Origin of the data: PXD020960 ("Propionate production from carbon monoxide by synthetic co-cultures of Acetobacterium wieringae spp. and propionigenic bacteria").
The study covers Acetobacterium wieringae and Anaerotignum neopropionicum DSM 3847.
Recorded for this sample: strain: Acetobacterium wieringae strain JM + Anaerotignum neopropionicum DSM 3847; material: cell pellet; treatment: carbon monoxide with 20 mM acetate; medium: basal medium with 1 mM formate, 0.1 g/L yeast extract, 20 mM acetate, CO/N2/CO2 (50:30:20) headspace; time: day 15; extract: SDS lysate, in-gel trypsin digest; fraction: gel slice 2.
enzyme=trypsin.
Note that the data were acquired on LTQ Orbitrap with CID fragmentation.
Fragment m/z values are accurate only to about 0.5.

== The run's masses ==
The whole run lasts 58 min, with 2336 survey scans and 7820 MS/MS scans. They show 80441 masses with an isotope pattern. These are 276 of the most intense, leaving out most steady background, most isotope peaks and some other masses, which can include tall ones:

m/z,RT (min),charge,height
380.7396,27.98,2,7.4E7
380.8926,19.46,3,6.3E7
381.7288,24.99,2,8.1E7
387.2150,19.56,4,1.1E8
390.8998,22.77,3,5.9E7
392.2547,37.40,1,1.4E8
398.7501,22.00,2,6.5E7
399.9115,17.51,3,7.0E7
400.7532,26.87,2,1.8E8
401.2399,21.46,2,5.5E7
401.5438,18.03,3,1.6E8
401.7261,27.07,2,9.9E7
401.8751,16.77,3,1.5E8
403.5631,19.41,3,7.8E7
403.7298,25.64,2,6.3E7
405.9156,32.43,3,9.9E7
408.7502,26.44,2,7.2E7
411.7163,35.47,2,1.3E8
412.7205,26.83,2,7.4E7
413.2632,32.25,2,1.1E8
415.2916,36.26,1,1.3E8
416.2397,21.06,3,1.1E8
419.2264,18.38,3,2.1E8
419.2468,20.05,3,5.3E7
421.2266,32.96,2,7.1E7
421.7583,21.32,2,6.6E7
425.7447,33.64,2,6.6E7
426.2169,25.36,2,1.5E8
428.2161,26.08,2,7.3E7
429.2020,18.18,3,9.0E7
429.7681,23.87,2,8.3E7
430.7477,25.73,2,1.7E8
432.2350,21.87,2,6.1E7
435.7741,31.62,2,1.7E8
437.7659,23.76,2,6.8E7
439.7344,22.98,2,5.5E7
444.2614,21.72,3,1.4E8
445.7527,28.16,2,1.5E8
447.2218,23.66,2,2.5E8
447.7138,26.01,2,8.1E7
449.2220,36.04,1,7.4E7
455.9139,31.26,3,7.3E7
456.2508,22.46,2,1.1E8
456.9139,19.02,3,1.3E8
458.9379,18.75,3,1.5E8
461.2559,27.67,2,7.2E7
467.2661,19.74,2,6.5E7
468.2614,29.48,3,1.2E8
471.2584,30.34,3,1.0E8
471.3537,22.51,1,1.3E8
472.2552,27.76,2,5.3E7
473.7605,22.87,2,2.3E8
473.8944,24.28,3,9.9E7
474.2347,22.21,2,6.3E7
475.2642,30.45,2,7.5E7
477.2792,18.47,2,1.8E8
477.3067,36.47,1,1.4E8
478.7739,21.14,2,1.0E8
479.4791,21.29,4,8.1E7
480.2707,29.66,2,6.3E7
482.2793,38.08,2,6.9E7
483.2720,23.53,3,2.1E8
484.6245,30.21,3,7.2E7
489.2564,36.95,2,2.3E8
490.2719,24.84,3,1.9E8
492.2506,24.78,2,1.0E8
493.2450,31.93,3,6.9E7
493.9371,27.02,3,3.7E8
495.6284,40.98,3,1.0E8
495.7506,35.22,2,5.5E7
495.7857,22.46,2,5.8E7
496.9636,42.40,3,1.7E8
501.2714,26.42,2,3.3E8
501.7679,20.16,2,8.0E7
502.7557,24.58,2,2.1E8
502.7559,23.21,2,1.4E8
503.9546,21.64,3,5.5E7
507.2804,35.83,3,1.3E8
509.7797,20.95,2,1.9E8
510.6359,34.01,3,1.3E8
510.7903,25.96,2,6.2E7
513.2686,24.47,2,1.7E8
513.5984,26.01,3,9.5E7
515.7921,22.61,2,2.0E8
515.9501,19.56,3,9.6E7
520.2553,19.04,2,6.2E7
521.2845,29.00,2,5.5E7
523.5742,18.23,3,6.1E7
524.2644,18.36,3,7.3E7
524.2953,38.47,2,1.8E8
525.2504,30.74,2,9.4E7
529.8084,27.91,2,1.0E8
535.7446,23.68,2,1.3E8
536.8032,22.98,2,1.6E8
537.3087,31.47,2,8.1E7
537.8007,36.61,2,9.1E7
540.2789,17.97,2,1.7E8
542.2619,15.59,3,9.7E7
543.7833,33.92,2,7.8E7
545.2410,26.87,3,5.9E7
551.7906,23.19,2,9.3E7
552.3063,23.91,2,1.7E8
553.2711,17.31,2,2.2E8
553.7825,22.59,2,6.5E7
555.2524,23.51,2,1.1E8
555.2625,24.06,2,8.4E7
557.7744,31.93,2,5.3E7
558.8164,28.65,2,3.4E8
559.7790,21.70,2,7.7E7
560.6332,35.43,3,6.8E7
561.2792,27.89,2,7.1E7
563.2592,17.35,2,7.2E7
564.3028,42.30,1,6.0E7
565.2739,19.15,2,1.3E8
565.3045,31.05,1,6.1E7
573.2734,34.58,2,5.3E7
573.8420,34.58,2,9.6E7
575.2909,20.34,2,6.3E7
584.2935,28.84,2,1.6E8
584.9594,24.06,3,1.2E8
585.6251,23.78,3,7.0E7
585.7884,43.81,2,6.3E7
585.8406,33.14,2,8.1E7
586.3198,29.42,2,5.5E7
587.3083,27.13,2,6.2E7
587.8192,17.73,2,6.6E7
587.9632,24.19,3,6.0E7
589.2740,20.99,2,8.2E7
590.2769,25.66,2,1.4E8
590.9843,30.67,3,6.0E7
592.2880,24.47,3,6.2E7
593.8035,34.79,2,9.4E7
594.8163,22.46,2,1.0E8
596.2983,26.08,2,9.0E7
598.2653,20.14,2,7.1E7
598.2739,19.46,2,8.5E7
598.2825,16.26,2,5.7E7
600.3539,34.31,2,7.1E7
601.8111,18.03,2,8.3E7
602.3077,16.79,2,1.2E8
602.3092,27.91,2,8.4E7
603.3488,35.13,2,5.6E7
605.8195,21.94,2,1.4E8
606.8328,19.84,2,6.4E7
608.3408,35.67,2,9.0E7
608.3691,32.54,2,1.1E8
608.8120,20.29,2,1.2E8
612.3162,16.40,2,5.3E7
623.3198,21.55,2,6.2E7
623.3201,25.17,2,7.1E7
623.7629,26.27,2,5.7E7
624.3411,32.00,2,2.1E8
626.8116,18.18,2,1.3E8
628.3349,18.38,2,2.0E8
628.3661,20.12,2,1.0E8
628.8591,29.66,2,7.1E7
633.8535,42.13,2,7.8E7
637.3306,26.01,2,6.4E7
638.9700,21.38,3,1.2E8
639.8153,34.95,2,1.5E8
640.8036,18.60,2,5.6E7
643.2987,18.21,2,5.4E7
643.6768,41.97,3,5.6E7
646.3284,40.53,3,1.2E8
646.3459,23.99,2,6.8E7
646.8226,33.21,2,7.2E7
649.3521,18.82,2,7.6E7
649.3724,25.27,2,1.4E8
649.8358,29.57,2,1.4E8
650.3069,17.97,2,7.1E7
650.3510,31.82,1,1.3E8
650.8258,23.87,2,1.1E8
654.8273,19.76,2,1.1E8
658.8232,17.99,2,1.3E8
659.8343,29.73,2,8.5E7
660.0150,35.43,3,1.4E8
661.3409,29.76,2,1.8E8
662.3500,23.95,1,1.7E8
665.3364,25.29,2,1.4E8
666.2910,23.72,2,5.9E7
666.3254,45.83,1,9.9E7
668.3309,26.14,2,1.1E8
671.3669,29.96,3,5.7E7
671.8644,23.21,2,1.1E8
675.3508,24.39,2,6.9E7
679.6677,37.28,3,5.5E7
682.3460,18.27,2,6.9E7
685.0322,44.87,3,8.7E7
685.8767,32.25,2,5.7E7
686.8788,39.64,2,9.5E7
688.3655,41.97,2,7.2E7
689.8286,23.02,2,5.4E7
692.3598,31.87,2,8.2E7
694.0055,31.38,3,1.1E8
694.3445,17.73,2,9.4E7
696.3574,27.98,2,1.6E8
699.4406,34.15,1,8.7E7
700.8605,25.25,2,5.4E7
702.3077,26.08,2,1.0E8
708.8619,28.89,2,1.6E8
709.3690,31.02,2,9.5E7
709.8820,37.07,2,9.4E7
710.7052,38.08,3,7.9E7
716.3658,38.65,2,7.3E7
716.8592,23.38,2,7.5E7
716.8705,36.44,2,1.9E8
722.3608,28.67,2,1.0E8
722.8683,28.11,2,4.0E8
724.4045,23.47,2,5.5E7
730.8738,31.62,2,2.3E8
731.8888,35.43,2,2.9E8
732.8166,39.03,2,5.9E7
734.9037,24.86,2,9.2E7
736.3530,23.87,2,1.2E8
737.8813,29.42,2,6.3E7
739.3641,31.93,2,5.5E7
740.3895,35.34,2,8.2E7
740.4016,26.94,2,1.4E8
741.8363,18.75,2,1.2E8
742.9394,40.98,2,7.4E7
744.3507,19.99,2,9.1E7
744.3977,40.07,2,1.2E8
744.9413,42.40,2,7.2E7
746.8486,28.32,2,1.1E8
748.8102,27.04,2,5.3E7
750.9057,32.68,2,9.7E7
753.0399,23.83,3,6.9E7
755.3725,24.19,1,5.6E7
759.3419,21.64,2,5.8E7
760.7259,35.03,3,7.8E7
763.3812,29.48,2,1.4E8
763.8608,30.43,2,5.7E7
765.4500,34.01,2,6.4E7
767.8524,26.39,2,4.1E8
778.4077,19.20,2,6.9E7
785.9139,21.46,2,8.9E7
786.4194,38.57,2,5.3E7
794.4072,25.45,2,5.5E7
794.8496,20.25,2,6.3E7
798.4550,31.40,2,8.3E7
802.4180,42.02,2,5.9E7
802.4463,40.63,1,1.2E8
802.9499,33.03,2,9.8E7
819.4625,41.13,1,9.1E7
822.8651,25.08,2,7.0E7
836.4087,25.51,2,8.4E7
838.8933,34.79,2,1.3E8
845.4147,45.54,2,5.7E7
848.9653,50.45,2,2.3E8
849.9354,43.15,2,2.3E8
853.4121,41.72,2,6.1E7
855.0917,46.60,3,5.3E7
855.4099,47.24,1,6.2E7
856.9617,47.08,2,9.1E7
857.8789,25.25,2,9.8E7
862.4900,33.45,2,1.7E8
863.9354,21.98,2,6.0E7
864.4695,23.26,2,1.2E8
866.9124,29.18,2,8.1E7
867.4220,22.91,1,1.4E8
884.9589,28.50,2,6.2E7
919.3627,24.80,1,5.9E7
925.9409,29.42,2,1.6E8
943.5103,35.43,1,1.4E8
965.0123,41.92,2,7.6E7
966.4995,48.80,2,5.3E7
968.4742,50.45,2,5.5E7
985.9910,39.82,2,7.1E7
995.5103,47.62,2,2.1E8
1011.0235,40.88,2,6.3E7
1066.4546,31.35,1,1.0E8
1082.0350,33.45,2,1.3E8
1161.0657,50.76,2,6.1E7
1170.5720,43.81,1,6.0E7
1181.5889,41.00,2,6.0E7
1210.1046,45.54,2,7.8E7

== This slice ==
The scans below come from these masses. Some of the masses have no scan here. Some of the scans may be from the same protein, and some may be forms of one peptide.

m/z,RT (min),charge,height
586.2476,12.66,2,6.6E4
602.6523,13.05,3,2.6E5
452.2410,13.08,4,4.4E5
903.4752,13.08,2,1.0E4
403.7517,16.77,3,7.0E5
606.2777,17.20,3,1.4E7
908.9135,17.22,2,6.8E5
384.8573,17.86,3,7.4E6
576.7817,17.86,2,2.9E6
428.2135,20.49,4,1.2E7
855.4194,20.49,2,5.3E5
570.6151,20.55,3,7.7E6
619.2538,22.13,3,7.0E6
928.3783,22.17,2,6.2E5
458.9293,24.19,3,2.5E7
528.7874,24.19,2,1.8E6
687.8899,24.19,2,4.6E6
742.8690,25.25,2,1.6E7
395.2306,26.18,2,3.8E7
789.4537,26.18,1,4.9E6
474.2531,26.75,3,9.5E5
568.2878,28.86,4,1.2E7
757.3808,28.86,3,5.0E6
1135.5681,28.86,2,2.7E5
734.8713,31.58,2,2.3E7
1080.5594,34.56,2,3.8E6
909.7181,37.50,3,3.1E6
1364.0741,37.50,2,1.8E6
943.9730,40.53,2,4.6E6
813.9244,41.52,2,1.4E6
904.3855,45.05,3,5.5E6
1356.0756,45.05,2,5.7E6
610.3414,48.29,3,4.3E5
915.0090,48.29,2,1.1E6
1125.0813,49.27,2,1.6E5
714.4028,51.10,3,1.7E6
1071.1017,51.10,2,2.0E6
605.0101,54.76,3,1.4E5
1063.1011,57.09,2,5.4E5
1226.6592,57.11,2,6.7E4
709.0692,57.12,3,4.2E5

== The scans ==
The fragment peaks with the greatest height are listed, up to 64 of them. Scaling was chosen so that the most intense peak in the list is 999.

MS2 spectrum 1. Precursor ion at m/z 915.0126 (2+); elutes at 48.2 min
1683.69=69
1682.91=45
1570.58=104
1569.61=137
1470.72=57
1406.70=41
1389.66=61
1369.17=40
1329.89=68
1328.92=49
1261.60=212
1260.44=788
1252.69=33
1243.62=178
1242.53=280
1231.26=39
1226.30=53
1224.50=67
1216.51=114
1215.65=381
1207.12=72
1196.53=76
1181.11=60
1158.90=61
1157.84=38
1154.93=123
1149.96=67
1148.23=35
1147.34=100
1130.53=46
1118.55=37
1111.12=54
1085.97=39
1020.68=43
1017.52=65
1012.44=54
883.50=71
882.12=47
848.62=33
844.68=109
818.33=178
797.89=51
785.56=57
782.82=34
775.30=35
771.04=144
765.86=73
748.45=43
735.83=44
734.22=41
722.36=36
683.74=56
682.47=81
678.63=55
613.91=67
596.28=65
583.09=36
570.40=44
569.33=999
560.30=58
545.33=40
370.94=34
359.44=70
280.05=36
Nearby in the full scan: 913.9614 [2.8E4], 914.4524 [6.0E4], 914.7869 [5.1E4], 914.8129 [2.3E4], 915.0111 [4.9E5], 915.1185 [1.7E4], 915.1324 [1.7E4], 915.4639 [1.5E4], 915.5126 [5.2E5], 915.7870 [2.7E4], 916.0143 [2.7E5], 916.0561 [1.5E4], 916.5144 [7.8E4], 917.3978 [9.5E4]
ID: AAVGSDLGM[Oxidation]DTLLPLVLK (confidence 99%)
Source protein: Hydroxylamine reductase (hcp, A0A5D0WW18, Acetobacterium wieringae)
Ions assigned:
* 569.33 = y5
* 570.40 = y5 iso1
* 596.28 = b7-H2O
* 682.47 = y6
* 722.36 = y13++
* 765.86 = y14++
* 818.33 = b9
* 1147.34 = b12
* 1148.23 = b12 iso1
* 1215.65 = y11
* 1216.51 = y11 iso1
* 1242.53 = b13-H2O
* 1243.62 = b13-H2O iso1
* 1260.44 = b13
* 1261.60 = b13 iso1
* 1328.92 = y12
* 1470.72 = b15
* 1569.61 = b16
* 1570.58 = b16 iso1
* 1682.91 = b17

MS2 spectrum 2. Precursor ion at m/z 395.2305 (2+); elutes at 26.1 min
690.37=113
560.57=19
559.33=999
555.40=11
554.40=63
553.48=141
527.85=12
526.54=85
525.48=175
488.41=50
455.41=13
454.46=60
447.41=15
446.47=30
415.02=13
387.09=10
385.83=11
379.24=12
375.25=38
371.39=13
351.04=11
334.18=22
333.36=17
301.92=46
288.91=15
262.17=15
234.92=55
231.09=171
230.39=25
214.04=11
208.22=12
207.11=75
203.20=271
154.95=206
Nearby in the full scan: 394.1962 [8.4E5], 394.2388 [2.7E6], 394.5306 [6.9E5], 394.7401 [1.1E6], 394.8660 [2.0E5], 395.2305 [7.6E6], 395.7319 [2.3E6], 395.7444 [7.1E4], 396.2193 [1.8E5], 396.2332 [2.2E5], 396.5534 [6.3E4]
ID: VMALLDK (confidence 99%)
Source protein: Hydroxylamine reductase (hcp, A0A5D0WW18, Acetobacterium wieringae)
Ions assigned:
* 203.20 = a2
* 231.09 = b2
* 262.17 = y2
* 375.25 = y3
* 488.41 = y4
* 559.33 = y5
* 690.37 = y6

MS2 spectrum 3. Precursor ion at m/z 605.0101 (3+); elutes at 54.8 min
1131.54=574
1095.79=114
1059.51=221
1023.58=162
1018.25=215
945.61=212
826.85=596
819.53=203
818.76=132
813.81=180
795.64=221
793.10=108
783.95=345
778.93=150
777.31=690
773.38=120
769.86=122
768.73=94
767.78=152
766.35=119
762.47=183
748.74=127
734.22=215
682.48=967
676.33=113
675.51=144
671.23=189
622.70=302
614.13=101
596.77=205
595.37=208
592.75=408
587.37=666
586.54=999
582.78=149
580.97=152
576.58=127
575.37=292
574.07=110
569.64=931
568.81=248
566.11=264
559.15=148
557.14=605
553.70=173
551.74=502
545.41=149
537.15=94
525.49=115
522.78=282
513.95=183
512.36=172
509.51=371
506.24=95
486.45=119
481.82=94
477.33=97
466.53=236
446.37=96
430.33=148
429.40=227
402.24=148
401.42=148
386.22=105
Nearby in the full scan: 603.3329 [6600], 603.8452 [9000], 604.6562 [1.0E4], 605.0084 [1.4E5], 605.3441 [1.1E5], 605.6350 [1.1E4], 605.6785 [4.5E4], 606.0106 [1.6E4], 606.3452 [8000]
Compared with scan 1, the neutral mass is about 16.00 Da lighter. The peaks in common include scan 1's y5 and y6. Shifted by that mass: that scan's b12 to 1131.54.
ID: AAVGSDLGMDTLLPLVLK (confidence 90%)
Source protein: Hydroxylamine reductase (hcp, A0A5D0WW18, Acetobacterium wieringae)
Ions assigned:
* 386.22 = b5
* 506.24 = y9++
* 509.51 = b11++
* 569.64 = y5
* 622.70 = b13++
* 671.23 = b8 or b14++
* 682.48 = y6
* 777.31 = b16++
* 795.64 = y7
* 1131.54 = b12

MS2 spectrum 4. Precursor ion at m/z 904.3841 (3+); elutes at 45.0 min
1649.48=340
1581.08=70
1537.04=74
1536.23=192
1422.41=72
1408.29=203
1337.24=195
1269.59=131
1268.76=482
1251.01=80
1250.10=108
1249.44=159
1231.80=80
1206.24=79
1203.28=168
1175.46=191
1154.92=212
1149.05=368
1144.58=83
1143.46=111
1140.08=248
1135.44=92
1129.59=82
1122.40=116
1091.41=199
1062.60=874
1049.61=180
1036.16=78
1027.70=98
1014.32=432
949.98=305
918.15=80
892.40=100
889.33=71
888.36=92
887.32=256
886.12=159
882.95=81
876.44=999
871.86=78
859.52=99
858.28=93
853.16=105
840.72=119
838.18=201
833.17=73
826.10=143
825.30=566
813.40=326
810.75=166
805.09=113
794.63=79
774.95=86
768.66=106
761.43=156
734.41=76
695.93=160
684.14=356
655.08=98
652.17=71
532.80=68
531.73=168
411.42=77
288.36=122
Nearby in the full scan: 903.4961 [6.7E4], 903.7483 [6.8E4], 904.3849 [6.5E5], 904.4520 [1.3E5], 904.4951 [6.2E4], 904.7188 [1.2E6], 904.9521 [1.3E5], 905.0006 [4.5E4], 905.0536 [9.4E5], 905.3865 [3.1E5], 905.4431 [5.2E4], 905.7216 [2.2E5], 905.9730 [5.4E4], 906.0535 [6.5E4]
ID: ADLDPTAEDYDMAQLWDDNEDIR (confidence 99%)
Source protein: Hydroxylamine reductase (hcp, A0A5D0WW18, Acetobacterium wieringae)
Ions assigned:
* 531.73 = y8++
* 652.17 = y10++
* 684.14 = b7
* 695.93 = b13-H2O++
* 761.43 = y6
* 768.66 = b14++
* 810.75 = y13++
* 813.40 = b8
* 825.30 = b15++
* 858.28 = y7-H2O
* 876.44 = y7
* 892.40 = y14++
* 918.15 = b16++
* 949.98 = y15++
* 1014.32 = y16++
* 1062.60 = y8
* 1091.41 = b10
* 1140.08 = y19-H2O++
* 1149.05 = y19++
* 1154.92 = b20++
* 1175.46 = y9
* 1203.28 = b21-H2O++
* 1268.76 = b22++
* 1337.24 = b12
* 1408.29 = b13
* 1649.48 = b15

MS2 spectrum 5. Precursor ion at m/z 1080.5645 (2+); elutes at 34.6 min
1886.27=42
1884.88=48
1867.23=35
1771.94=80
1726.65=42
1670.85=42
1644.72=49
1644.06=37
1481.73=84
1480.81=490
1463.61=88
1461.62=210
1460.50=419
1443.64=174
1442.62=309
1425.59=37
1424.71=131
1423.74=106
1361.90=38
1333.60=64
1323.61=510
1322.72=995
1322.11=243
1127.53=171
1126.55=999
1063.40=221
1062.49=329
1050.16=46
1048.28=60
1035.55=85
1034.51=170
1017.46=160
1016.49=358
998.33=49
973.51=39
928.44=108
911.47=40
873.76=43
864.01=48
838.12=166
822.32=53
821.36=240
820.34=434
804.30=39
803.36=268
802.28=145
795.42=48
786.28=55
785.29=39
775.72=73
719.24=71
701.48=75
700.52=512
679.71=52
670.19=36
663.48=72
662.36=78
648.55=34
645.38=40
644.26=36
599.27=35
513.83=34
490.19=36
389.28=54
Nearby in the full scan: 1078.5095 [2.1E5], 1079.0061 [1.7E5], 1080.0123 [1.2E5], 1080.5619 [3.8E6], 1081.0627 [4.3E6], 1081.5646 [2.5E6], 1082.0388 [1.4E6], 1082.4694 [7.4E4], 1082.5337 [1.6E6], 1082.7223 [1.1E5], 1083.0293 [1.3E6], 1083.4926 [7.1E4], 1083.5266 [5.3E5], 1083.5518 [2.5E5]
ID: ANTETYGTPVPTEVPLTIEK (confidence 99%)
Source protein: Hydroxylamine reductase (hcp, A0A5D0WW18, Acetobacterium wieringae)
Ions assigned:
* 389.28 = y3
* 490.19 = y4
* 700.52 = y6
* 701.48 = y6 iso1
* 719.24 = b7-H2O
* 820.34 = b8-H2O
* 838.12 = b8
* 864.01 = y16-H2O++
* 911.47 = y8-NH3
* 928.44 = y8
* 1016.49 = b10-H2O
* 1017.46 = b10-H2O iso1
* 1034.51 = b10
* 1035.55 = b10 iso1
* 1126.55 = y10
* 1127.53 = y10 iso1
* 1322.72 = y12
* 1323.61 = y12 iso1
* 1333.60 = a13
* 1423.74 = y13
* 1442.62 = b14-H2O
* 1460.50 = b14
* 1461.62 = b14 iso1
* 1480.81 = y14
* 1481.73 = y14 iso1
* 1670.85 = b16
* 1771.94 = b17
* 1884.88 = b18

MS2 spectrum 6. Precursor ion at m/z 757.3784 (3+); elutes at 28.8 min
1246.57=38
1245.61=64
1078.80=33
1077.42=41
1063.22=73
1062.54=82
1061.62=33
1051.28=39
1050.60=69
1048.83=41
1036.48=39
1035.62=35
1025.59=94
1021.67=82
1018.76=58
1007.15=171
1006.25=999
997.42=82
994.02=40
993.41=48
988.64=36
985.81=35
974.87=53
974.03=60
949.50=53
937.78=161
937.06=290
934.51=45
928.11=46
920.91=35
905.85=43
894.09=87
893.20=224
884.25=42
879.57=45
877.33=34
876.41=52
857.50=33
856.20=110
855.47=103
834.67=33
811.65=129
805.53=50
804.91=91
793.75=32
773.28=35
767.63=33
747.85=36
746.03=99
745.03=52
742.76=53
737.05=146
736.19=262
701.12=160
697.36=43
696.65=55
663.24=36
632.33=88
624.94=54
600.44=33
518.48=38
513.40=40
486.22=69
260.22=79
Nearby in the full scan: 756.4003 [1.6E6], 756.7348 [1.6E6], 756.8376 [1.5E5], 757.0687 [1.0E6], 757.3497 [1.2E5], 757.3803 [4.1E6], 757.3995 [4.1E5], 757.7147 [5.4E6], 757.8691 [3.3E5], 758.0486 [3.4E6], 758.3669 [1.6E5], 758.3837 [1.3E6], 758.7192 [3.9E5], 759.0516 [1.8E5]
ID: GINIYTHGEM[Oxidation]LPAHAYPELK (confidence 99%)
Source protein: Hydroxylamine reductase (hcp, A0A5D0WW18, Acetobacterium wieringae)
Ions assigned:
* 260.22 = y2
* 486.22 = y4
* 513.40 = y9++
* 632.33 = y5-NH3
* 701.12 = y18+++
* 736.19 = y13++
* 804.91 = y14++
* 811.65 = b15++
* 855.47 = y15++
* 857.50 = y7
* 893.20 = b16++
* 937.06 = y16++
* 997.42 = b18-H2O++ or b18-NH3++
* 1006.25 = b18++
* 1025.59 = y9
* 1050.60 = y18++
* 1062.54 = b19++
* 1245.61 = b11
* 1246.57 = b11 iso1

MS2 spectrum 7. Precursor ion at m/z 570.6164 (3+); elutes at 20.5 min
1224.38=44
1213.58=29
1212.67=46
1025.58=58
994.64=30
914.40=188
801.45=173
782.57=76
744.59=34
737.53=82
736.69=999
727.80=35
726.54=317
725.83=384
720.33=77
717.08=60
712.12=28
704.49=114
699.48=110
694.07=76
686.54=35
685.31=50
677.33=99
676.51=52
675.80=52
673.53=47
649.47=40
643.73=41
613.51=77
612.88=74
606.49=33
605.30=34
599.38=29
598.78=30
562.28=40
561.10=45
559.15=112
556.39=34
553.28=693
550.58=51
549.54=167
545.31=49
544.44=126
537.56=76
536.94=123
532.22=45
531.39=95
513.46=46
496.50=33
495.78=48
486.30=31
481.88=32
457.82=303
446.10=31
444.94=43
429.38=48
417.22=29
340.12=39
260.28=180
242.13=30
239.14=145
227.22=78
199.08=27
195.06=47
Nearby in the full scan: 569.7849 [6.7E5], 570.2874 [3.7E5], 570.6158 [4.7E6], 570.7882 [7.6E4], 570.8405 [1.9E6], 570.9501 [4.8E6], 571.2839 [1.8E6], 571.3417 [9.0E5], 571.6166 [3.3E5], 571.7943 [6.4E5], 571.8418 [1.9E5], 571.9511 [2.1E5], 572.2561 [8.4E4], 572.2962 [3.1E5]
Against scan 6, the neutral mass is about 560.29 Da lighter. Shared peaks include scan 6's y2, y4, y9, y9++ and y13++. Moved by the same mass, divided by the ion's charge: that scan's b11 to 685.31 (b6 here), b15++ to 531.39 (b10++ here), b16++ to 612.88 (b11++ here), b18++ to 725.83 (b13++ here).
ID: THGEM[Oxidation]LPAHAYPELK (confidence 99%)
Source protein: Hydroxylamine reductase (hcp, A0A5D0WW18, Acetobacterium wieringae)
Ions assigned:
* 239.14 = b2
* 260.28 = y2
* 486.30 = y4
* 495.78 = b9++
* 513.46 = y9++
* 531.39 = b10++
* 536.94 = y14+++
* 612.88 = b11++
* 649.47 = y5
* 685.31 = b6
* 720.33 = y6
* 725.83 = b13++
* 736.69 = y13++
* 1025.58 = y9

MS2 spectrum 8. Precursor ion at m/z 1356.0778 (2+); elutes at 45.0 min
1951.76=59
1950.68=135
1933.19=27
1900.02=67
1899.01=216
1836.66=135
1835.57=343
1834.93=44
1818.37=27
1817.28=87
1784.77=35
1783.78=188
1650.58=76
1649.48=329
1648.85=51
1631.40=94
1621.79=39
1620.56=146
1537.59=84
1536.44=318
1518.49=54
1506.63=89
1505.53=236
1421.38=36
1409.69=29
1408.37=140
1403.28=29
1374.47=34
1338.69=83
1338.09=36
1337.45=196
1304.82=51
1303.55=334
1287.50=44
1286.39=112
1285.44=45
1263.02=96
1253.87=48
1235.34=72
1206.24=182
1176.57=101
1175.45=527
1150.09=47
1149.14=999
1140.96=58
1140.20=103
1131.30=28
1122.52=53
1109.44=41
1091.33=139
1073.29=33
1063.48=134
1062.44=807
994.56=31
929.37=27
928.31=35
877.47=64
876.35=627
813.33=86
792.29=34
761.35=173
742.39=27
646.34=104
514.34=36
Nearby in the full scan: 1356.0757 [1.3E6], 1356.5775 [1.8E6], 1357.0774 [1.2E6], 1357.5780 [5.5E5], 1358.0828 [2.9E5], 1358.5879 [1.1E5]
Same neutral mass as scan 4, at another charge and at about the same time. Shared peaks include that scan's b12, b13, b15, y6, y7, y8, y9 and y19++.
ID: ADLDPTAEDYDMAQLWDDNEDIR (confidence 99%)
Source protein: Hydroxylamine reductase (hcp, A0A5D0WW18, Acetobacterium wieringae)
Ions assigned:
* 514.34 = y4-H2O
* 646.34 = y5
* 761.35 = y6
* 813.33 = b8
* 876.35 = y7
* 877.47 = y7 iso1
* 928.31 = b9
* 1062.44 = y8
* 1063.48 = y8 iso1
* 1073.29 = b10-H2O
* 1091.33 = b10
* 1149.14 = y19++
* 1175.45 = y9
* 1176.57 = y9 iso1
* 1206.24 = b11
* 1263.02 = y21++
* 1285.44 = y10-H2O
* 1286.39 = y10-NH3
* 1287.50 = y10-NH3 iso1
* 1303.55 = y10
* 1337.45 = b12
* 1374.47 = y11
* 1408.37 = b13
* 1505.53 = y12
* 1506.63 = y12 iso1
* 1518.49 = b14-H2O
* 1536.44 = b14
* 1537.59 = b14 iso1
* 1620.56 = y13
* 1631.40 = b15-H2O
* 1649.48 = b15
* 1650.58 = b15 iso1
* 1783.78 = y14
* 1784.77 = y14 iso1
* 1835.57 = b16
* 1836.66 = b16 iso1
* 1950.68 = b17
* 1951.76 = b17 iso1

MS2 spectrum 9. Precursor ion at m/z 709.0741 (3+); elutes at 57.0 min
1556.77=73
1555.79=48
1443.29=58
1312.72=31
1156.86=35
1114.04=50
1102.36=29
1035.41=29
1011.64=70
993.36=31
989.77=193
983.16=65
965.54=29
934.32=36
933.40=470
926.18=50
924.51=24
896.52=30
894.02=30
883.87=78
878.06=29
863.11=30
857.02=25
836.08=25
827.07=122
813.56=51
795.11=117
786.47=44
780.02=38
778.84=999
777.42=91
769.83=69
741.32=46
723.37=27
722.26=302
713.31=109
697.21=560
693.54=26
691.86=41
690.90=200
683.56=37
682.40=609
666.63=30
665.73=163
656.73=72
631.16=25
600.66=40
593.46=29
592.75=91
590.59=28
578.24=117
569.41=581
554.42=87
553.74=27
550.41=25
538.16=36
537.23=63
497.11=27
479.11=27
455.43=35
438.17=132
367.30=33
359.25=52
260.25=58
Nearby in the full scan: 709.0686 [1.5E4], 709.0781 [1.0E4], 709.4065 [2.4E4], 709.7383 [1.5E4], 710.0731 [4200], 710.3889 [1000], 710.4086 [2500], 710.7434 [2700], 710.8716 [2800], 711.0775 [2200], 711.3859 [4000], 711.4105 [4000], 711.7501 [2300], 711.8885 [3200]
Relative to scan 3, the neutral mass is about 312.19 Da heavier. The peaks in common include that scan's y5 and y6. Moved by the same mass, divided by the ion's charge: that scan's b11++ to 665.73 (b14++ here), b13++ to 778.84 (b16++ here), b16++ to 933.40 (b19++ here).
ID: QALAAVGSDLGMDTLLPLVLK (confidence 99%)
Source protein: Hydroxylamine reductase (hcp, A0A5D0WW18, Acetobacterium wieringae)
Ions assigned:
* 260.25 = y2
* 359.25 = y3
* 438.17 = b5-NH3
* 537.23 = b6-NH3
* 554.42 = b6
* 569.41 = y5
* 600.66 = y11++
* 665.73 = b14++
* 682.40 = y6
* 683.56 = y6 iso1
* 713.31 = b15-H2O++
* 722.26 = b15++
* 777.42 = y15-H2O++ or y7-H2O
* 778.84 = b16++
* 786.47 = y15++
* 813.56 = b9
* 827.07 = y16-H2O++ or b17++
* 836.08 = y16++
* 896.52 = y8
* 924.51 = b19-H2O++
* 933.40 = b19++
* 965.54 = b11-H2O
* 989.77 = b20++ or y20-H2O++
* 1011.64 = y9
* 1312.72 = y12
* 1556.77 = b16

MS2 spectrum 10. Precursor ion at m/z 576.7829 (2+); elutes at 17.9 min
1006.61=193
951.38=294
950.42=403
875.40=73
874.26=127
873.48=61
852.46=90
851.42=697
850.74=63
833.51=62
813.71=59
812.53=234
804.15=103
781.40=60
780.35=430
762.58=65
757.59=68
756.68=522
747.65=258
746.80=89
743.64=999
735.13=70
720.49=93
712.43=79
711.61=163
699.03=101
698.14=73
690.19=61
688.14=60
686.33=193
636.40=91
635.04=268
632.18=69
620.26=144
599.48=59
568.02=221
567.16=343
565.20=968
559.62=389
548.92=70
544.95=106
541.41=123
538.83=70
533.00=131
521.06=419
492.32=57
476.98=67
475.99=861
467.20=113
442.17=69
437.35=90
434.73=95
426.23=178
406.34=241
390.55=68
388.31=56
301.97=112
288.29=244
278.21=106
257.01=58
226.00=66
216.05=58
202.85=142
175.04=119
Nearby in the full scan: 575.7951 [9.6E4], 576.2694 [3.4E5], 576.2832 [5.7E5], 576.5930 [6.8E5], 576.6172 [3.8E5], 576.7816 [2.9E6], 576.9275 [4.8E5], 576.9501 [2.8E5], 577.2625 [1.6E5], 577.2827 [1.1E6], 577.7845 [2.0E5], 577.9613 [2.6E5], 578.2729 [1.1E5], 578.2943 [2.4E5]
ID: AMVAC[Carbamidomethyl]VDKMK (confidence 99%)
Source protein: Hydroxylamine reductase (hcp, A0A5D0WW18, Acetobacterium wieringae)
Ions assigned:
* 175.04 = a2
* 202.85 = b2
* 278.21 = y2
* 301.97 = b3
* 388.31 = y3-H2O
* 406.34 = y3
* 426.23 = y7++
* 475.99 = y8++
* 521.06 = y4
* 533.00 = b5
* 541.41 = y9++
* 620.26 = y5
* 632.18 = b6
* 780.35 = y6
* 781.40 = y6 iso1
* 851.42 = y7
* 852.46 = y7 iso1
* 950.42 = y8
* 951.38 = y8 iso1
* 1006.61 = b9

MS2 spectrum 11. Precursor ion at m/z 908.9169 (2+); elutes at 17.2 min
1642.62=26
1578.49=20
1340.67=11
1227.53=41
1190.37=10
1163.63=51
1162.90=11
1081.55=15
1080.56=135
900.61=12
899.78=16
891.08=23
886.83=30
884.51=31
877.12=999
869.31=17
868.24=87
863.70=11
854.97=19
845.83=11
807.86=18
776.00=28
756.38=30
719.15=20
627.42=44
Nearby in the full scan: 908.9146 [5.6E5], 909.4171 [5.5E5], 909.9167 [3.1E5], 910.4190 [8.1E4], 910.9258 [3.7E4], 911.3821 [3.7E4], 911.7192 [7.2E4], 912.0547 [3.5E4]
ID: TTNC[Carbamidomethyl]IM[Oxidation]PVKESYSDR (confidence 99%)
Source protein: Hydroxylamine reductase (hcp, A0A5D0WW18, Acetobacterium wieringae)
Ions assigned:
* 627.42 = y5
* 756.38 = y6
* 884.51 = y7
* 1080.56 = y9
* 1081.55 = y9 iso1
* 1227.53 = y10
* 1642.62 = b14

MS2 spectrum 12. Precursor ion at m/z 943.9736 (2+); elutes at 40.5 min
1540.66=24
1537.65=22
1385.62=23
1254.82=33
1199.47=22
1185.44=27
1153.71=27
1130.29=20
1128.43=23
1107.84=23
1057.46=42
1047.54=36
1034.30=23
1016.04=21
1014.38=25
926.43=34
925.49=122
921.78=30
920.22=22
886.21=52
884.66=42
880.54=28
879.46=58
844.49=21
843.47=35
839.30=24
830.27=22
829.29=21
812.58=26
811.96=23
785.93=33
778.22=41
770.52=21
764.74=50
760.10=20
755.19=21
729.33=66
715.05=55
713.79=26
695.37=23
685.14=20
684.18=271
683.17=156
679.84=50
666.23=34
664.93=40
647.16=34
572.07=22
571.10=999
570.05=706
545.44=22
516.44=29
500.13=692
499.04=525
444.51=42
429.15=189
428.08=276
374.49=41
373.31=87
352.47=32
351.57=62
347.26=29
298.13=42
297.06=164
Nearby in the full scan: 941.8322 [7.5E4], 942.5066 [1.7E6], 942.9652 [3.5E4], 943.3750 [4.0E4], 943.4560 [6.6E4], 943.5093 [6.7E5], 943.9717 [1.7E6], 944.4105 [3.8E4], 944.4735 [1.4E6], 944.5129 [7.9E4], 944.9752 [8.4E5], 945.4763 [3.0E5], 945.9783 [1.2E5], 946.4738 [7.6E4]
ID: ALFTTVTNVSFDDESIK (confidence 90%)
Source protein: Hydroxylamine reductase (hcp, A0A5D0WW18, Acetobacterium wieringae)
Ions assigned:
* 347.26 = y3
* 516.44 = b5-H2O
* 1537.65 = y14-H2O
* 1540.66 = b14

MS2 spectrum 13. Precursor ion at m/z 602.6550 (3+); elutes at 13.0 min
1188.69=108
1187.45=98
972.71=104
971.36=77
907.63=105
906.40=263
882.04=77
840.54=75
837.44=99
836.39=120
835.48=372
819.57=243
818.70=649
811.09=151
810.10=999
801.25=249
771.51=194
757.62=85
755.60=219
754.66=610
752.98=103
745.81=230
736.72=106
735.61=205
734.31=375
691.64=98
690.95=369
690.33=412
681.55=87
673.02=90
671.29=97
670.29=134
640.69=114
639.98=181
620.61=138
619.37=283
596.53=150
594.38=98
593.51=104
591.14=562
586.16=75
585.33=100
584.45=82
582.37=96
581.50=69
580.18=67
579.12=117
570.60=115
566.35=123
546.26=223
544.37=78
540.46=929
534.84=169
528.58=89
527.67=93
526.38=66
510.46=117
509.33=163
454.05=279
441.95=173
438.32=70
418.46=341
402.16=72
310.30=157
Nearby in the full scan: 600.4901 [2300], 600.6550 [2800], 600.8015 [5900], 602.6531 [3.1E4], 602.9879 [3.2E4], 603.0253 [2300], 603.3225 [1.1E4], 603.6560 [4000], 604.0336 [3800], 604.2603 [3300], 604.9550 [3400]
ID: AVQKTAATEATDAC[Carbamidomethyl]IKK (confidence 99%)
Source protein: Hydroxylamine reductase (hcp, A0A5D0WW18, Acetobacterium wieringae)
Ions assigned:
* 310.30 = y5++
* 418.46 = y7++
* 441.95 = b9-H2O++
* 454.05 = y8++
* 546.26 = y15+++
* 579.12 = y16+++
* 581.50 = b6-H2O
* 582.37 = b6-NH3
* 585.33 = b12-H2O++
* 619.37 = y5
* 639.98 = y12++
* 670.29 = b7
* 690.33 = y13++
* 734.31 = y6
* 754.66 = y14++
* 757.62 = b15-H2O++
* 771.51 = b8
* 818.70 = y15++
* 835.48 = y7
* 836.39 = y7 iso1
* 906.40 = y8
* 971.36 = b10
* 1187.45 = b12

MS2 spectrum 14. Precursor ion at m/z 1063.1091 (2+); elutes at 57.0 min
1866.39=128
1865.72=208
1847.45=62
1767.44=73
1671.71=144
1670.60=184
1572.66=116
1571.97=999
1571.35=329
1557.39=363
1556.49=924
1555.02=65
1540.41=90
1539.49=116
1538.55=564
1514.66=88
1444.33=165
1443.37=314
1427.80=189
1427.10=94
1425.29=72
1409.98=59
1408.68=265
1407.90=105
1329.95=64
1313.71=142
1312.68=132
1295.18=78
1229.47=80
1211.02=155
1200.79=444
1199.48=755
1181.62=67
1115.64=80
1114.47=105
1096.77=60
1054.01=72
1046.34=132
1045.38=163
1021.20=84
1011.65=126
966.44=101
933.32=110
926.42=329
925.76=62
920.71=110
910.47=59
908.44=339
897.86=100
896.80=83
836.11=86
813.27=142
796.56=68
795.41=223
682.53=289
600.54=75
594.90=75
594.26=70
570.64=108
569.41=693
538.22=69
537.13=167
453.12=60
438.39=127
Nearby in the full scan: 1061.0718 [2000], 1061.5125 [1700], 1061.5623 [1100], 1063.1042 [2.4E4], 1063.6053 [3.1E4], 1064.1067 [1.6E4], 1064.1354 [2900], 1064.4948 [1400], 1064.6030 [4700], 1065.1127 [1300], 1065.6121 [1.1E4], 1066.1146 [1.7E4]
Same neutral mass as scan 9, at another charge and at about the same time. Shared peaks include scan 9's b9, b16, y5, y6, y9, y11++, y12 and y16++.
ID: QALAAVGSDLGMDTLLPLVLK (confidence 99%)
Source protein: Hydroxylamine reductase (hcp, A0A5D0WW18, Acetobacterium wieringae)
Ions assigned:
* 537.13 = b6-NH3
* 538.22 = b6-NH3 iso1
* 569.41 = y5
* 594.26 = b7-NH3
* 600.54 = y11++
* 682.53 = y6
* 795.41 = y7
* 796.56 = y7 iso1
* 813.27 = b9
* 836.11 = y16++
* 897.86 = y18-H2O++
* 908.44 = b10-H2O
* 926.42 = b10
* 966.44 = b11-NH3
* 1011.65 = y9
* 1054.01 = precursor-H2O++
* 1114.47 = b12
* 1115.64 = b12 iso1
* 1181.62 = y11-H2O
* 1199.48 = y11
* 1229.47 = b13
* 1312.68 = y12
* 1427.80 = y13
* 1443.37 = b15
* 1444.33 = b15 iso1
* 1514.66 = y14
* 1538.55 = b16-H2O
* 1539.49 = b16-H2O iso1
* 1556.49 = b16
* 1557.39 = b16 iso1
* 1571.97 = y15
* 1670.60 = y16
* 1671.71 = y16 iso1
* 1865.72 = b19

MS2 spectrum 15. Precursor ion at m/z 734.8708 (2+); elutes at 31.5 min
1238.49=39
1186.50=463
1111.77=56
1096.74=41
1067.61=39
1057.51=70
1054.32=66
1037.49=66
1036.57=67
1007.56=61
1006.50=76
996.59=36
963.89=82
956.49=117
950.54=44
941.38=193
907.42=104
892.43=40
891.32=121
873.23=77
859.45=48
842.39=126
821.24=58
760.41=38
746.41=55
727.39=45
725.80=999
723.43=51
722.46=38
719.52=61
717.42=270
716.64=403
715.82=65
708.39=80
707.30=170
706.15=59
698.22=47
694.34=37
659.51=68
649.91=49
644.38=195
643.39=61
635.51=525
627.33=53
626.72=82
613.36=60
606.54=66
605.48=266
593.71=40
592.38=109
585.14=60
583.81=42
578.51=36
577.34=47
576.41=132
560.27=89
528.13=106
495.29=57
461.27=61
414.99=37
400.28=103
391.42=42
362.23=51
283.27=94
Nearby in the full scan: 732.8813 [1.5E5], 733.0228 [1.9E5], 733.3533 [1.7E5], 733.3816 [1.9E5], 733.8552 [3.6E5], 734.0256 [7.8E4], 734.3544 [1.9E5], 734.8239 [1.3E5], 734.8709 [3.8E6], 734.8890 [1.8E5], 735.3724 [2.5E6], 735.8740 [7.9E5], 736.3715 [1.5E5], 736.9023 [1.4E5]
ID: VMALLDKANTETY (confidence 99%)
Source protein: Hydroxylamine reductase (hcp, A0A5D0WW18, Acetobacterium wieringae)
Ions assigned:
* 283.27 = y2
* 528.13 = b5 or y9++
* 627.33 = y5
* 635.51 = b12-H2O++
* 643.39 = b6
* 644.38 = b12++
* 698.22 = y6
* 725.80 = precursor-H2O++
* 842.39 = b8
* 941.38 = y8
* 956.49 = b9
* 1057.51 = b10
* 1186.50 = b11
* 1238.49 = y11

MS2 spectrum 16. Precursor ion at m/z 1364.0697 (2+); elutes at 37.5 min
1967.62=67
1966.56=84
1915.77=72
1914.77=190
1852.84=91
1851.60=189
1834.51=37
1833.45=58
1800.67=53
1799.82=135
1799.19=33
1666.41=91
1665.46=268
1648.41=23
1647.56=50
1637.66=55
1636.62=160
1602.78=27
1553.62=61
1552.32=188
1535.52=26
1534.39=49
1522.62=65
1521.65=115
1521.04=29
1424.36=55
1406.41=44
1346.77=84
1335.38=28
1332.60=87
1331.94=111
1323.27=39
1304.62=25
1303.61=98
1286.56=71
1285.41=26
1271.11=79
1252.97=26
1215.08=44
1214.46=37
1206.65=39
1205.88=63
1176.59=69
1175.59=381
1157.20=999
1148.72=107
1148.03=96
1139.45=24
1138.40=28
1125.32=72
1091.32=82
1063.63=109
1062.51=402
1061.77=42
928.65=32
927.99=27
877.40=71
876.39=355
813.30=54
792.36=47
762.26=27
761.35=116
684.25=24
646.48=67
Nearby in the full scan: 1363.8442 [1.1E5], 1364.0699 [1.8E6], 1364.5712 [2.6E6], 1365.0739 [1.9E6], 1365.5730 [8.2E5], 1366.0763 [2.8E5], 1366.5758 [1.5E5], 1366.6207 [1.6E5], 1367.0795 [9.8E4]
Against scan 8, the neutral mass is about 15.98 Da heavier. The peaks in common include scan 8's b8, b10, y5, y6, y7, y8, y9 and y10. Moved by the same mass: scan 8's b13 to 1424.36, b14 to 1552.32, b15 to 1665.46, b16 to 1851.60, b17 to 1966.56.
ID: ADLDPTAEDYDM[Oxidation]AQLWDDNEDIR (confidence 99%)
Source protein: Hydroxylamine reductase (hcp, A0A5D0WW18, Acetobacterium wieringae)
Ions assigned:
* 646.48 = y5
* 684.25 = b7
* 761.35 = y6
* 762.26 = y6 iso1
* 813.30 = b8
* 876.39 = y7
* 877.40 = y7 iso1
* 1062.51 = y8
* 1063.63 = y8 iso1
* 1091.32 = b10
* 1148.03 = y19-H2O++
* 1157.20 = y19++
* 1175.59 = y9
* 1176.59 = y9 iso1
* 1214.46 = y20++
* 1271.11 = y21++
* 1286.56 = y10-NH3
* 1303.61 = y10
* 1304.62 = y10 iso1
* 1335.38 = b12-H2O
* 1406.41 = b13-H2O
* 1424.36 = b13
* 1521.65 = y12
* 1522.62 = y12 iso1
* 1552.32 = b14
* 1636.62 = y13
* 1647.56 = b15-H2O
* 1648.41 = b15-H2O iso1
* 1665.46 = b15
* 1666.41 = b15 iso1
* 1799.82 = y14
* 1800.67 = y14 iso1
* 1851.60 = b16
* 1914.77 = y15
* 1915.77 = y15 iso1
* 1966.56 = b17
* 1967.62 = b17 iso1

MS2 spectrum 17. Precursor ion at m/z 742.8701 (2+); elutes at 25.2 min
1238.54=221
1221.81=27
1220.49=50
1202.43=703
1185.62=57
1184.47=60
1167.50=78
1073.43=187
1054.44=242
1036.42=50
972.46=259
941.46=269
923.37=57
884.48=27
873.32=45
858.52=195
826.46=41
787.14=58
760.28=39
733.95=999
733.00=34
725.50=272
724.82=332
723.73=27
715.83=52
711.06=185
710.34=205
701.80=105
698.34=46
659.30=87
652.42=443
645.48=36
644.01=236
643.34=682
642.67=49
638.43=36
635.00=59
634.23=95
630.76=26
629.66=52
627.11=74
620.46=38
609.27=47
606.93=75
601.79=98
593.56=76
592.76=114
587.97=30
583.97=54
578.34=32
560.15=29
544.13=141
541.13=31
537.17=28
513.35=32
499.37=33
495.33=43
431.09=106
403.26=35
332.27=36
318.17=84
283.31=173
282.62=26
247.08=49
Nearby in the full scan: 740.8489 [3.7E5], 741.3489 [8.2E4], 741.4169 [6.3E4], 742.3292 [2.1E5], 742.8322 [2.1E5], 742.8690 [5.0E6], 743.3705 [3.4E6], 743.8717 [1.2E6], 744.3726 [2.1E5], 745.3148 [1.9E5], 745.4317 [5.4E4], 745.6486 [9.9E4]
Against scan 15, this peptide measures about 16.00 Da heavier. Recurring here: that scan's y2, y5, y6, y8 and y11. Moved by the same mass: that scan's b6 to 659.30, b8 to 858.52, b9 to 972.46, b10 to 1073.43, b11 to 1202.43.
ID: VM[Oxidation]ALLDKANTETY (confidence 99%)
Source protein: Hydroxylamine reductase (hcp, A0A5D0WW18, Acetobacterium wieringae)
Ions assigned:
* 247.08 = b2
* 283.31 = y2
* 318.17 = b3
* 403.26 = a4
* 431.09 = b4
* 513.35 = y4
* 544.13 = b5
* 601.79 = b11++
* 609.27 = y5-H2O
* 627.11 = y5
* 643.34 = b12-H2O++
* 652.42 = b12++
* 659.30 = b6
* 698.34 = y6
* 733.95 = precursor-H2O++
* 826.46 = y7
* 858.52 = b8
* 923.37 = y8-H2O
* 941.46 = y8
* 972.46 = b9
* 1036.42 = y9-H2O
* 1054.44 = y9
* 1073.43 = b10
* 1167.50 = y10
* 1184.47 = b11-H2O
* 1202.43 = b11
* 1220.49 = y11-H2O
* 1238.54 = y11

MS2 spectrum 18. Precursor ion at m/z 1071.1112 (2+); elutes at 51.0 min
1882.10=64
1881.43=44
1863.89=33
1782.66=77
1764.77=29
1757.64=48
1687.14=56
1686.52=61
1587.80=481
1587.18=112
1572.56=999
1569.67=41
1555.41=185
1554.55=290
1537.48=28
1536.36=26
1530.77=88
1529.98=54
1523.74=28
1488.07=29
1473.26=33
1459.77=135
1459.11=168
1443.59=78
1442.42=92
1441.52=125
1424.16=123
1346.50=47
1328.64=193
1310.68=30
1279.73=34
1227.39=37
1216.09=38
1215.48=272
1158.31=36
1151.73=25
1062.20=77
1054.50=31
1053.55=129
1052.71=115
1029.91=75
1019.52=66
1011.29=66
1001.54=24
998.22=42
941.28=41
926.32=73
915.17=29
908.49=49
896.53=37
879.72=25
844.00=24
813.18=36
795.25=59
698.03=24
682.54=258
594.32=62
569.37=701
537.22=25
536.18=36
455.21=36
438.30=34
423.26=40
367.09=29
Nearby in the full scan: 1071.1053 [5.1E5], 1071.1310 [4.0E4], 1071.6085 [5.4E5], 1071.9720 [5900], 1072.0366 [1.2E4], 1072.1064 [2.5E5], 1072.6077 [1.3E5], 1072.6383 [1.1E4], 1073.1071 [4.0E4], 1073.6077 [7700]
Against scan 14, the neutral mass is about 16.00 Da heavier. The peaks in common include scan 14's b9, b10, y5 and y6. Moved by the same mass: that scan's b15 to 1459.77, b16 to 1572.56, y11 to 1215.48, y12 to 1328.64, y14 to 1530.77.
ID: QALAAVGSDLGM[Oxidation]DTLLPLVLK (confidence 90%)
Source protein: Hydroxylamine reductase (hcp, A0A5D0WW18, Acetobacterium wieringae)
Ions assigned:
* 367.09 = b4-NH3
* 536.18 = b6-H2O
* 569.37 = y5
* 594.32 = b7-NH3
* 682.54 = y6
* 813.18 = b9
* 844.00 = y16++
* 896.53 = y8
* 908.49 = b10-H2O
* 915.17 = y18++
* 926.32 = b10
* 1062.20 = precursor-H2O++
* 1215.48 = y11
* 1227.39 = b13-H2O
* 1310.68 = y12-H2O
* 1328.64 = y12
* 1346.50 = b14
* 1441.52 = b15-H2O
* 1442.42 = b15-H2O iso1
* 1459.77 = b15
* 1530.77 = y14
* 1554.55 = b16-H2O
* 1555.41 = b16-H2O iso1
* 1569.67 = y15-H2O
* 1572.56 = b16
* 1587.80 = y15
* 1764.77 = b18-H2O
* 1782.66 = b18
* 1863.89 = b19-H2O

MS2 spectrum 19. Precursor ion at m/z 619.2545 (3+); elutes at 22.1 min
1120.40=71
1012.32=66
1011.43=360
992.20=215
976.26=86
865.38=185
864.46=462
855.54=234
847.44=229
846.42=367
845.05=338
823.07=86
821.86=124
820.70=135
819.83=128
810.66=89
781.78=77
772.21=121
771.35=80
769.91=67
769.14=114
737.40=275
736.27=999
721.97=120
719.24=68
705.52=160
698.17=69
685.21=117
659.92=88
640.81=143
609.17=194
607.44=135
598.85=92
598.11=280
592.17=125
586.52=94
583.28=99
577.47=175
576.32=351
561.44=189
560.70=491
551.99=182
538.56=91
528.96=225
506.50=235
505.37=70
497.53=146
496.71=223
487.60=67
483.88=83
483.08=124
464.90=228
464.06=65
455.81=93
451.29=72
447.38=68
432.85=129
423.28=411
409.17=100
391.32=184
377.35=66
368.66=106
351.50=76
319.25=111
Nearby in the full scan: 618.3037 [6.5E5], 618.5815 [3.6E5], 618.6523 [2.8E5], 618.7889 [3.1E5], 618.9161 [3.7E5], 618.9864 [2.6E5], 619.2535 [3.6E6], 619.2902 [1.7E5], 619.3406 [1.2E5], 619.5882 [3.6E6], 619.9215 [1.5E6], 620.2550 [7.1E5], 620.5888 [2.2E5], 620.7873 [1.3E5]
ID: M[Oxidation]KDM[Oxidation]FC[Carbamidomethyl]FQC[Carbamidomethyl]EQTAK (confidence 99%)
Source protein: Hydroxylamine reductase (hcp, A0A5D0WW18, Acetobacterium wieringae)
Ions assigned:
* 319.25 = y3
* 368.66 = y6++
* 391.32 = b3
* 423.28 = b6++
* 432.85 = y7++
* 447.38 = y4
* 487.60 = b7-H2O++
* 496.71 = b7++
* 506.50 = y8++
* 560.70 = b8++
* 576.32 = y5
* 577.47 = y5 iso1
* 586.52 = y9++
* 640.81 = b9++
* 659.92 = y10++
* 685.21 = b5
* 705.52 = b10++
* 719.24 = y6-NH3
* 736.27 = y6
* 737.40 = y6 iso1
* 769.14 = b11++
* 781.78 = y12-H2O++
* 819.83 = b12++
* 845.05 = b6
* 855.54 = b13++
* 864.46 = y7
* 865.38 = y7 iso1
* 992.20 = b7
* 1011.43 = y8
* 1012.32 = y8 iso1
* 1120.40 = b8

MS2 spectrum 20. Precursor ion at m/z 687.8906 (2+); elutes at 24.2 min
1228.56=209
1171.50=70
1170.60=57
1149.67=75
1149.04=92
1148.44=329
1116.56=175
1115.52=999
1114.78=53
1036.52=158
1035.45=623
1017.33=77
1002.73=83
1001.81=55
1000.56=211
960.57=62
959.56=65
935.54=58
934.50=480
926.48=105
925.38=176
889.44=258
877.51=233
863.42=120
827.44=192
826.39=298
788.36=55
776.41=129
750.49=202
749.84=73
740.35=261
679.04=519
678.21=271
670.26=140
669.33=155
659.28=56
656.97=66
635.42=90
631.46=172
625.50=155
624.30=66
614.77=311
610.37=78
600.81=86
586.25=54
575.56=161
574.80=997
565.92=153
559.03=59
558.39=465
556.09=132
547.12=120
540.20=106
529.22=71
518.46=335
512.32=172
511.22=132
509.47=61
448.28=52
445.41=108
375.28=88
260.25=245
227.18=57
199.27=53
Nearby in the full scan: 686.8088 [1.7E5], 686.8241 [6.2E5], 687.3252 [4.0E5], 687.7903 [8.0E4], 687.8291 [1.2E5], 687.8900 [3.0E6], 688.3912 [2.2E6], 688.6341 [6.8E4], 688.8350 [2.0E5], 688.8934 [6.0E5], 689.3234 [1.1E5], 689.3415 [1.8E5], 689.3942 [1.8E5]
ID: IIITGHDLHDLK (confidence 99%)
Source protein: Hydroxylamine reductase (hcp, A0A5D0WW18, Acetobacterium wieringae)
Ions assigned:
* 199.27 = a2
* 227.18 = b2
* 260.25 = y2
* 375.28 = y3
* 512.32 = y4
* 518.46 = y9++
* 558.39 = b10++
* 565.92 = y10-H2O++
* 574.80 = y10++
* 614.77 = b11++
* 625.50 = y5
* 631.46 = y11++
* 635.42 = b6
* 679.04 = precursor-H2O++
* 740.35 = y6
* 750.49 = b7
* 863.42 = b8
* 877.51 = y7
* 934.50 = y8
* 935.54 = y8 iso1
* 1000.56 = b9
* 1035.45 = y9
* 1036.52 = y9 iso1
* 1115.52 = b10
* 1116.56 = b10 iso1
* 1148.44 = y10
* 1228.56 = b11

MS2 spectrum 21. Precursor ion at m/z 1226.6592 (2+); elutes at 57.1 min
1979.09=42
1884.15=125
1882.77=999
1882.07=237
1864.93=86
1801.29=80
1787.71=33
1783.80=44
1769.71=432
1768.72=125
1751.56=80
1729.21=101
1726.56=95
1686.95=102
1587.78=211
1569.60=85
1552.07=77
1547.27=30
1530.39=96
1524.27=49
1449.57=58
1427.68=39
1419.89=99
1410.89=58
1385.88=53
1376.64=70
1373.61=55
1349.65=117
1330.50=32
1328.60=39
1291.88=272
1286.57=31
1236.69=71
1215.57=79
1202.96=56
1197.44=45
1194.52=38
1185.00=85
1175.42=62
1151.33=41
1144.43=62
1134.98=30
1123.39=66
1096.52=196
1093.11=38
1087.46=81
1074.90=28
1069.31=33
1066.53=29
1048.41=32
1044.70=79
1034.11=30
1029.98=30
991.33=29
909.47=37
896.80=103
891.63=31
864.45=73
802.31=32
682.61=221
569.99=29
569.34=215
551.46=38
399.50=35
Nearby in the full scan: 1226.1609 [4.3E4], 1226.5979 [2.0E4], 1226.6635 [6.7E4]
Against scan 1, the neutral mass is about 623.29 Da heavier. The peaks in common include that scan's y5, y6, y11 and y12. Moved by the same mass: that scan's b13 to 1884.15 (b18 here).
ID: FYEALAAVGSDLGM[Oxidation]DTLLPLVLK (confidence 90%)
Source protein: Hydroxylamine reductase (hcp, A0A5D0WW18, Acetobacterium wieringae) (or a close relative)
Ions assigned:
* 551.46 = y5-H2O
* 569.34 = y5
* 682.61 = y6
* 896.80 = y8
* 991.33 = b10-H2O
* 1096.52 = a11
* 1215.57 = y11
* 1328.60 = y12
* 1587.78 = y15
* 1686.95 = y16
* 1884.15 = b18

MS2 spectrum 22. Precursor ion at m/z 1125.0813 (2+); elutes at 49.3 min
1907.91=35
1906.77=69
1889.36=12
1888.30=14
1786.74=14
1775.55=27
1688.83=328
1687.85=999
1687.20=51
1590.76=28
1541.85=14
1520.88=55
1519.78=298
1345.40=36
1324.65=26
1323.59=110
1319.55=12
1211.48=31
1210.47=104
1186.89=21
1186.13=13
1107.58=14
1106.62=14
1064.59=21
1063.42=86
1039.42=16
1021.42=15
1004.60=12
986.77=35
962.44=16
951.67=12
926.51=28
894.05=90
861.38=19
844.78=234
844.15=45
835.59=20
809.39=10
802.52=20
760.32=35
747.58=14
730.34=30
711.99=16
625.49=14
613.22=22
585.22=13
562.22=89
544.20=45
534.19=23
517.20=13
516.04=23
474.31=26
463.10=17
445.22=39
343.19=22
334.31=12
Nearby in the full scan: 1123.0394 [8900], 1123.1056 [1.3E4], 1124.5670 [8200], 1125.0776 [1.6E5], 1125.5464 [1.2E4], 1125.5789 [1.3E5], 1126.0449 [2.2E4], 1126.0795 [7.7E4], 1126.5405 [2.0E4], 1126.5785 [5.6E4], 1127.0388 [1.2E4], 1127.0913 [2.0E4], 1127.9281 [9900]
ID: EFADVPAPVLFTTNC[Carbamidomethyl]IMPVK (confidence 90%)
Source protein: Hydroxylamine reductase (hcp, A0A5D0WW18, Acetobacterium wieringae)
Ions assigned:
* 343.19 = y3
* 445.22 = b4-H2O
* 463.10 = b4
* 474.31 = y4
* 534.19 = a5
* 544.20 = b5-H2O
* 562.22 = b5
* 760.32 = y13++
* 844.78 = y15++
* 861.38 = y7
* 894.05 = y16++
* 926.51 = b9
* 962.44 = y8
* 1021.42 = b10-H2O
* 1063.42 = y9
* 1064.59 = y9 iso1
* 1210.47 = y10
* 1211.48 = y10 iso1
* 1323.59 = y11
* 1324.65 = y11 iso1
* 1519.78 = y13
* 1520.88 = y13 iso1
* 1590.76 = y14
* 1687.85 = y15
* 1688.83 = y15 iso1
* 1906.77 = b17
* 1907.91 = b17 iso1

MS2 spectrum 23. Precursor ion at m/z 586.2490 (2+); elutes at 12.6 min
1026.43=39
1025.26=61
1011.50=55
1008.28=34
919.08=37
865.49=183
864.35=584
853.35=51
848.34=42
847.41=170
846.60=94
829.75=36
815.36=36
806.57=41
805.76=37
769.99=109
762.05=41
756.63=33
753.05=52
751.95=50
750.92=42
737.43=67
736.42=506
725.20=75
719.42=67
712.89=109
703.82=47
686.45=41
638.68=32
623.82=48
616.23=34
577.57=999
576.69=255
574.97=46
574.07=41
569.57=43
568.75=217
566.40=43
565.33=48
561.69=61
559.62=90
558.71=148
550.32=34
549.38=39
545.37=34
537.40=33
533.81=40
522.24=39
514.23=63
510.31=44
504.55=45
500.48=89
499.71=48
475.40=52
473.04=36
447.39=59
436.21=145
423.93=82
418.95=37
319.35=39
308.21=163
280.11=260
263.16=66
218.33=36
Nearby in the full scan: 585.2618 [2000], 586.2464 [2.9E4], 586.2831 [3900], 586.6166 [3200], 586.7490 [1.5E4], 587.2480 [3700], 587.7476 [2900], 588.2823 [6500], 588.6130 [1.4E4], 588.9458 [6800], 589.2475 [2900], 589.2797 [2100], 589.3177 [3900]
Compared with scan 19, this peptide measures about 684.26 Da lighter. The peaks in common include that scan's y3, y4, y6, y7 and y8. Moved by the same mass: that scan's b7 to 308.21 (b2 here), b8 to 436.21 (b3 here).
ID: C[Carbamidomethyl]FQC[Carbamidomethyl]EQTAK (confidence 99%)
Source protein: Hydroxylamine reductase (hcp, A0A5D0WW18, Acetobacterium wieringae)
Ions assigned:
* 218.33 = y2
* 280.11 = a2
* 308.21 = b2
* 319.35 = y3
* 423.93 = y7-H2O++
* 436.21 = b3
* 447.39 = y4
* 577.57 = precursor-H2O++
* 719.42 = y6-NH3
* 725.20 = b5
* 736.42 = y6
* 737.43 = y6 iso1
* 847.41 = y7-NH3
* 848.34 = y7-NH3 iso1
* 853.35 = b6
* 864.35 = y7
* 865.49 = y7 iso1
* 1011.50 = y8

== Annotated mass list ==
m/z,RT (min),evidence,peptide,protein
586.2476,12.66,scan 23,C[Carbamidomethyl]FQC[Carbamidomethyl]EQTAK,hcp
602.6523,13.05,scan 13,AVQKTAATEATDAC[Carbamidomethyl]IKK,hcp
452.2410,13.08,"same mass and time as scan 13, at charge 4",AVQKTAATEATDAC[Carbamidomethyl]IKK,hcp
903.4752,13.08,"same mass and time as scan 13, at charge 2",AVQKTAATEATDAC[Carbamidomethyl]IKK,hcp
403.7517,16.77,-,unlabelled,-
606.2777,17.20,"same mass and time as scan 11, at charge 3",TTNC[Carbamidomethyl]IM[Oxidation]PVKESYSDR,hcp
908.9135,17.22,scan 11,TTNC[Carbamidomethyl]IM[Oxidation]PVKESYSDR,hcp
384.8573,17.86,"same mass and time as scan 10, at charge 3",AMVAC[Carbamidomethyl]VDKMK,hcp
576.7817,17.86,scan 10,AMVAC[Carbamidomethyl]VDKMK,hcp
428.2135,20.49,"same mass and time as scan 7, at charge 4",THGEM[Oxidation]LPAHAYPELK,hcp
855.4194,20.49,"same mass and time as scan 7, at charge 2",THGEM[Oxidation]LPAHAYPELK,hcp
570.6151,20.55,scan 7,THGEM[Oxidation]LPAHAYPELK,hcp
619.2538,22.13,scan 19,M[Oxidation]KDM[Oxidation]FC[Carbamidomethyl]FQC[Carbamidomethyl]EQTAK,hcp
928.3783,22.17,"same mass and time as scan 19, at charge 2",M[Oxidation]KDM[Oxidation]FC[Carbamidomethyl]FQC[Carbamidomethyl]EQTAK,hcp
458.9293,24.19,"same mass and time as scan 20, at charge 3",IIITGHDLHDLK,hcp
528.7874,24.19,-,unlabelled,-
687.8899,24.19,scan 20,IIITGHDLHDLK,hcp
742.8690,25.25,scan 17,VM[Oxidation]ALLDKANTETY,hcp
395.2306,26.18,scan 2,VMALLDK,hcp
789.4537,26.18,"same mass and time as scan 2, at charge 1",VMALLDK,hcp
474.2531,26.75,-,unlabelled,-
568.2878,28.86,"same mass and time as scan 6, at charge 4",GINIYTHGEM[Oxidation]LPAHAYPELK,hcp
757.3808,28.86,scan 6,GINIYTHGEM[Oxidation]LPAHAYPELK,hcp
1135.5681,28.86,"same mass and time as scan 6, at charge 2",GINIYTHGEM[Oxidation]LPAHAYPELK,hcp
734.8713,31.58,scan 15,VMALLDKANTETY,hcp
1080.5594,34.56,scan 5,ANTETYGTPVPTEVPLTIEK,hcp
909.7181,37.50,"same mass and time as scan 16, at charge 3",ADLDPTAEDYDM[Oxidation]AQLWDDNEDIR,hcp
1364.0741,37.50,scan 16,ADLDPTAEDYDM[Oxidation]AQLWDDNEDIR,hcp
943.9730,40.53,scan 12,ALFTTVTNVSFDDESIK,hcp
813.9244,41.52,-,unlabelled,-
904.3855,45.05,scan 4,ADLDPTAEDYDMAQLWDDNEDIR,hcp
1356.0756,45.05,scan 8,ADLDPTAEDYDMAQLWDDNEDIR,hcp
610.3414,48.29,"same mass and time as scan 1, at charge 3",AAVGSDLGM[Oxidation]DTLLPLVLK,hcp
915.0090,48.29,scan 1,AAVGSDLGM[Oxidation]DTLLPLVLK,hcp
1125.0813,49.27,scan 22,EFADVPAPVLFTTNC[Carbamidomethyl]IMPVK,hcp
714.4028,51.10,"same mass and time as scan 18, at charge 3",QALAAVGSDLGM[Oxidation]DTLLPLVLK,hcp
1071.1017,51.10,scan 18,QALAAVGSDLGM[Oxidation]DTLLPLVLK,hcp
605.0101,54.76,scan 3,AAVGSDLGMDTLLPLVLK,hcp
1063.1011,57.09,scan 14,QALAAVGSDLGMDTLLPLVLK,hcp
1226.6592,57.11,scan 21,FYEALAAVGSDLGM[Oxidation]DTLLPLVLK,hcp (or a close relative)
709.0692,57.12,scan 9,QALAAVGSDLGMDTLLPLVLK,hcp

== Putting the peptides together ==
- Scans 1, 2, 3, 4, 5, 6, 7, 8, 9, 10, 11, 12, 13, 14, 15, 16, 17, 18, 19, 20, 21, 22 and 23: 17 peptides of Hydroxylamine reductase (hcp, A0A5D0WW18, Acetobacterium wieringae). These scans cover residues 1-14, 47-113, 147-169, 177-203, 207-218, 228-247 and 266-291 of its 520 residues. 1 of the peptides could also come from a close relative.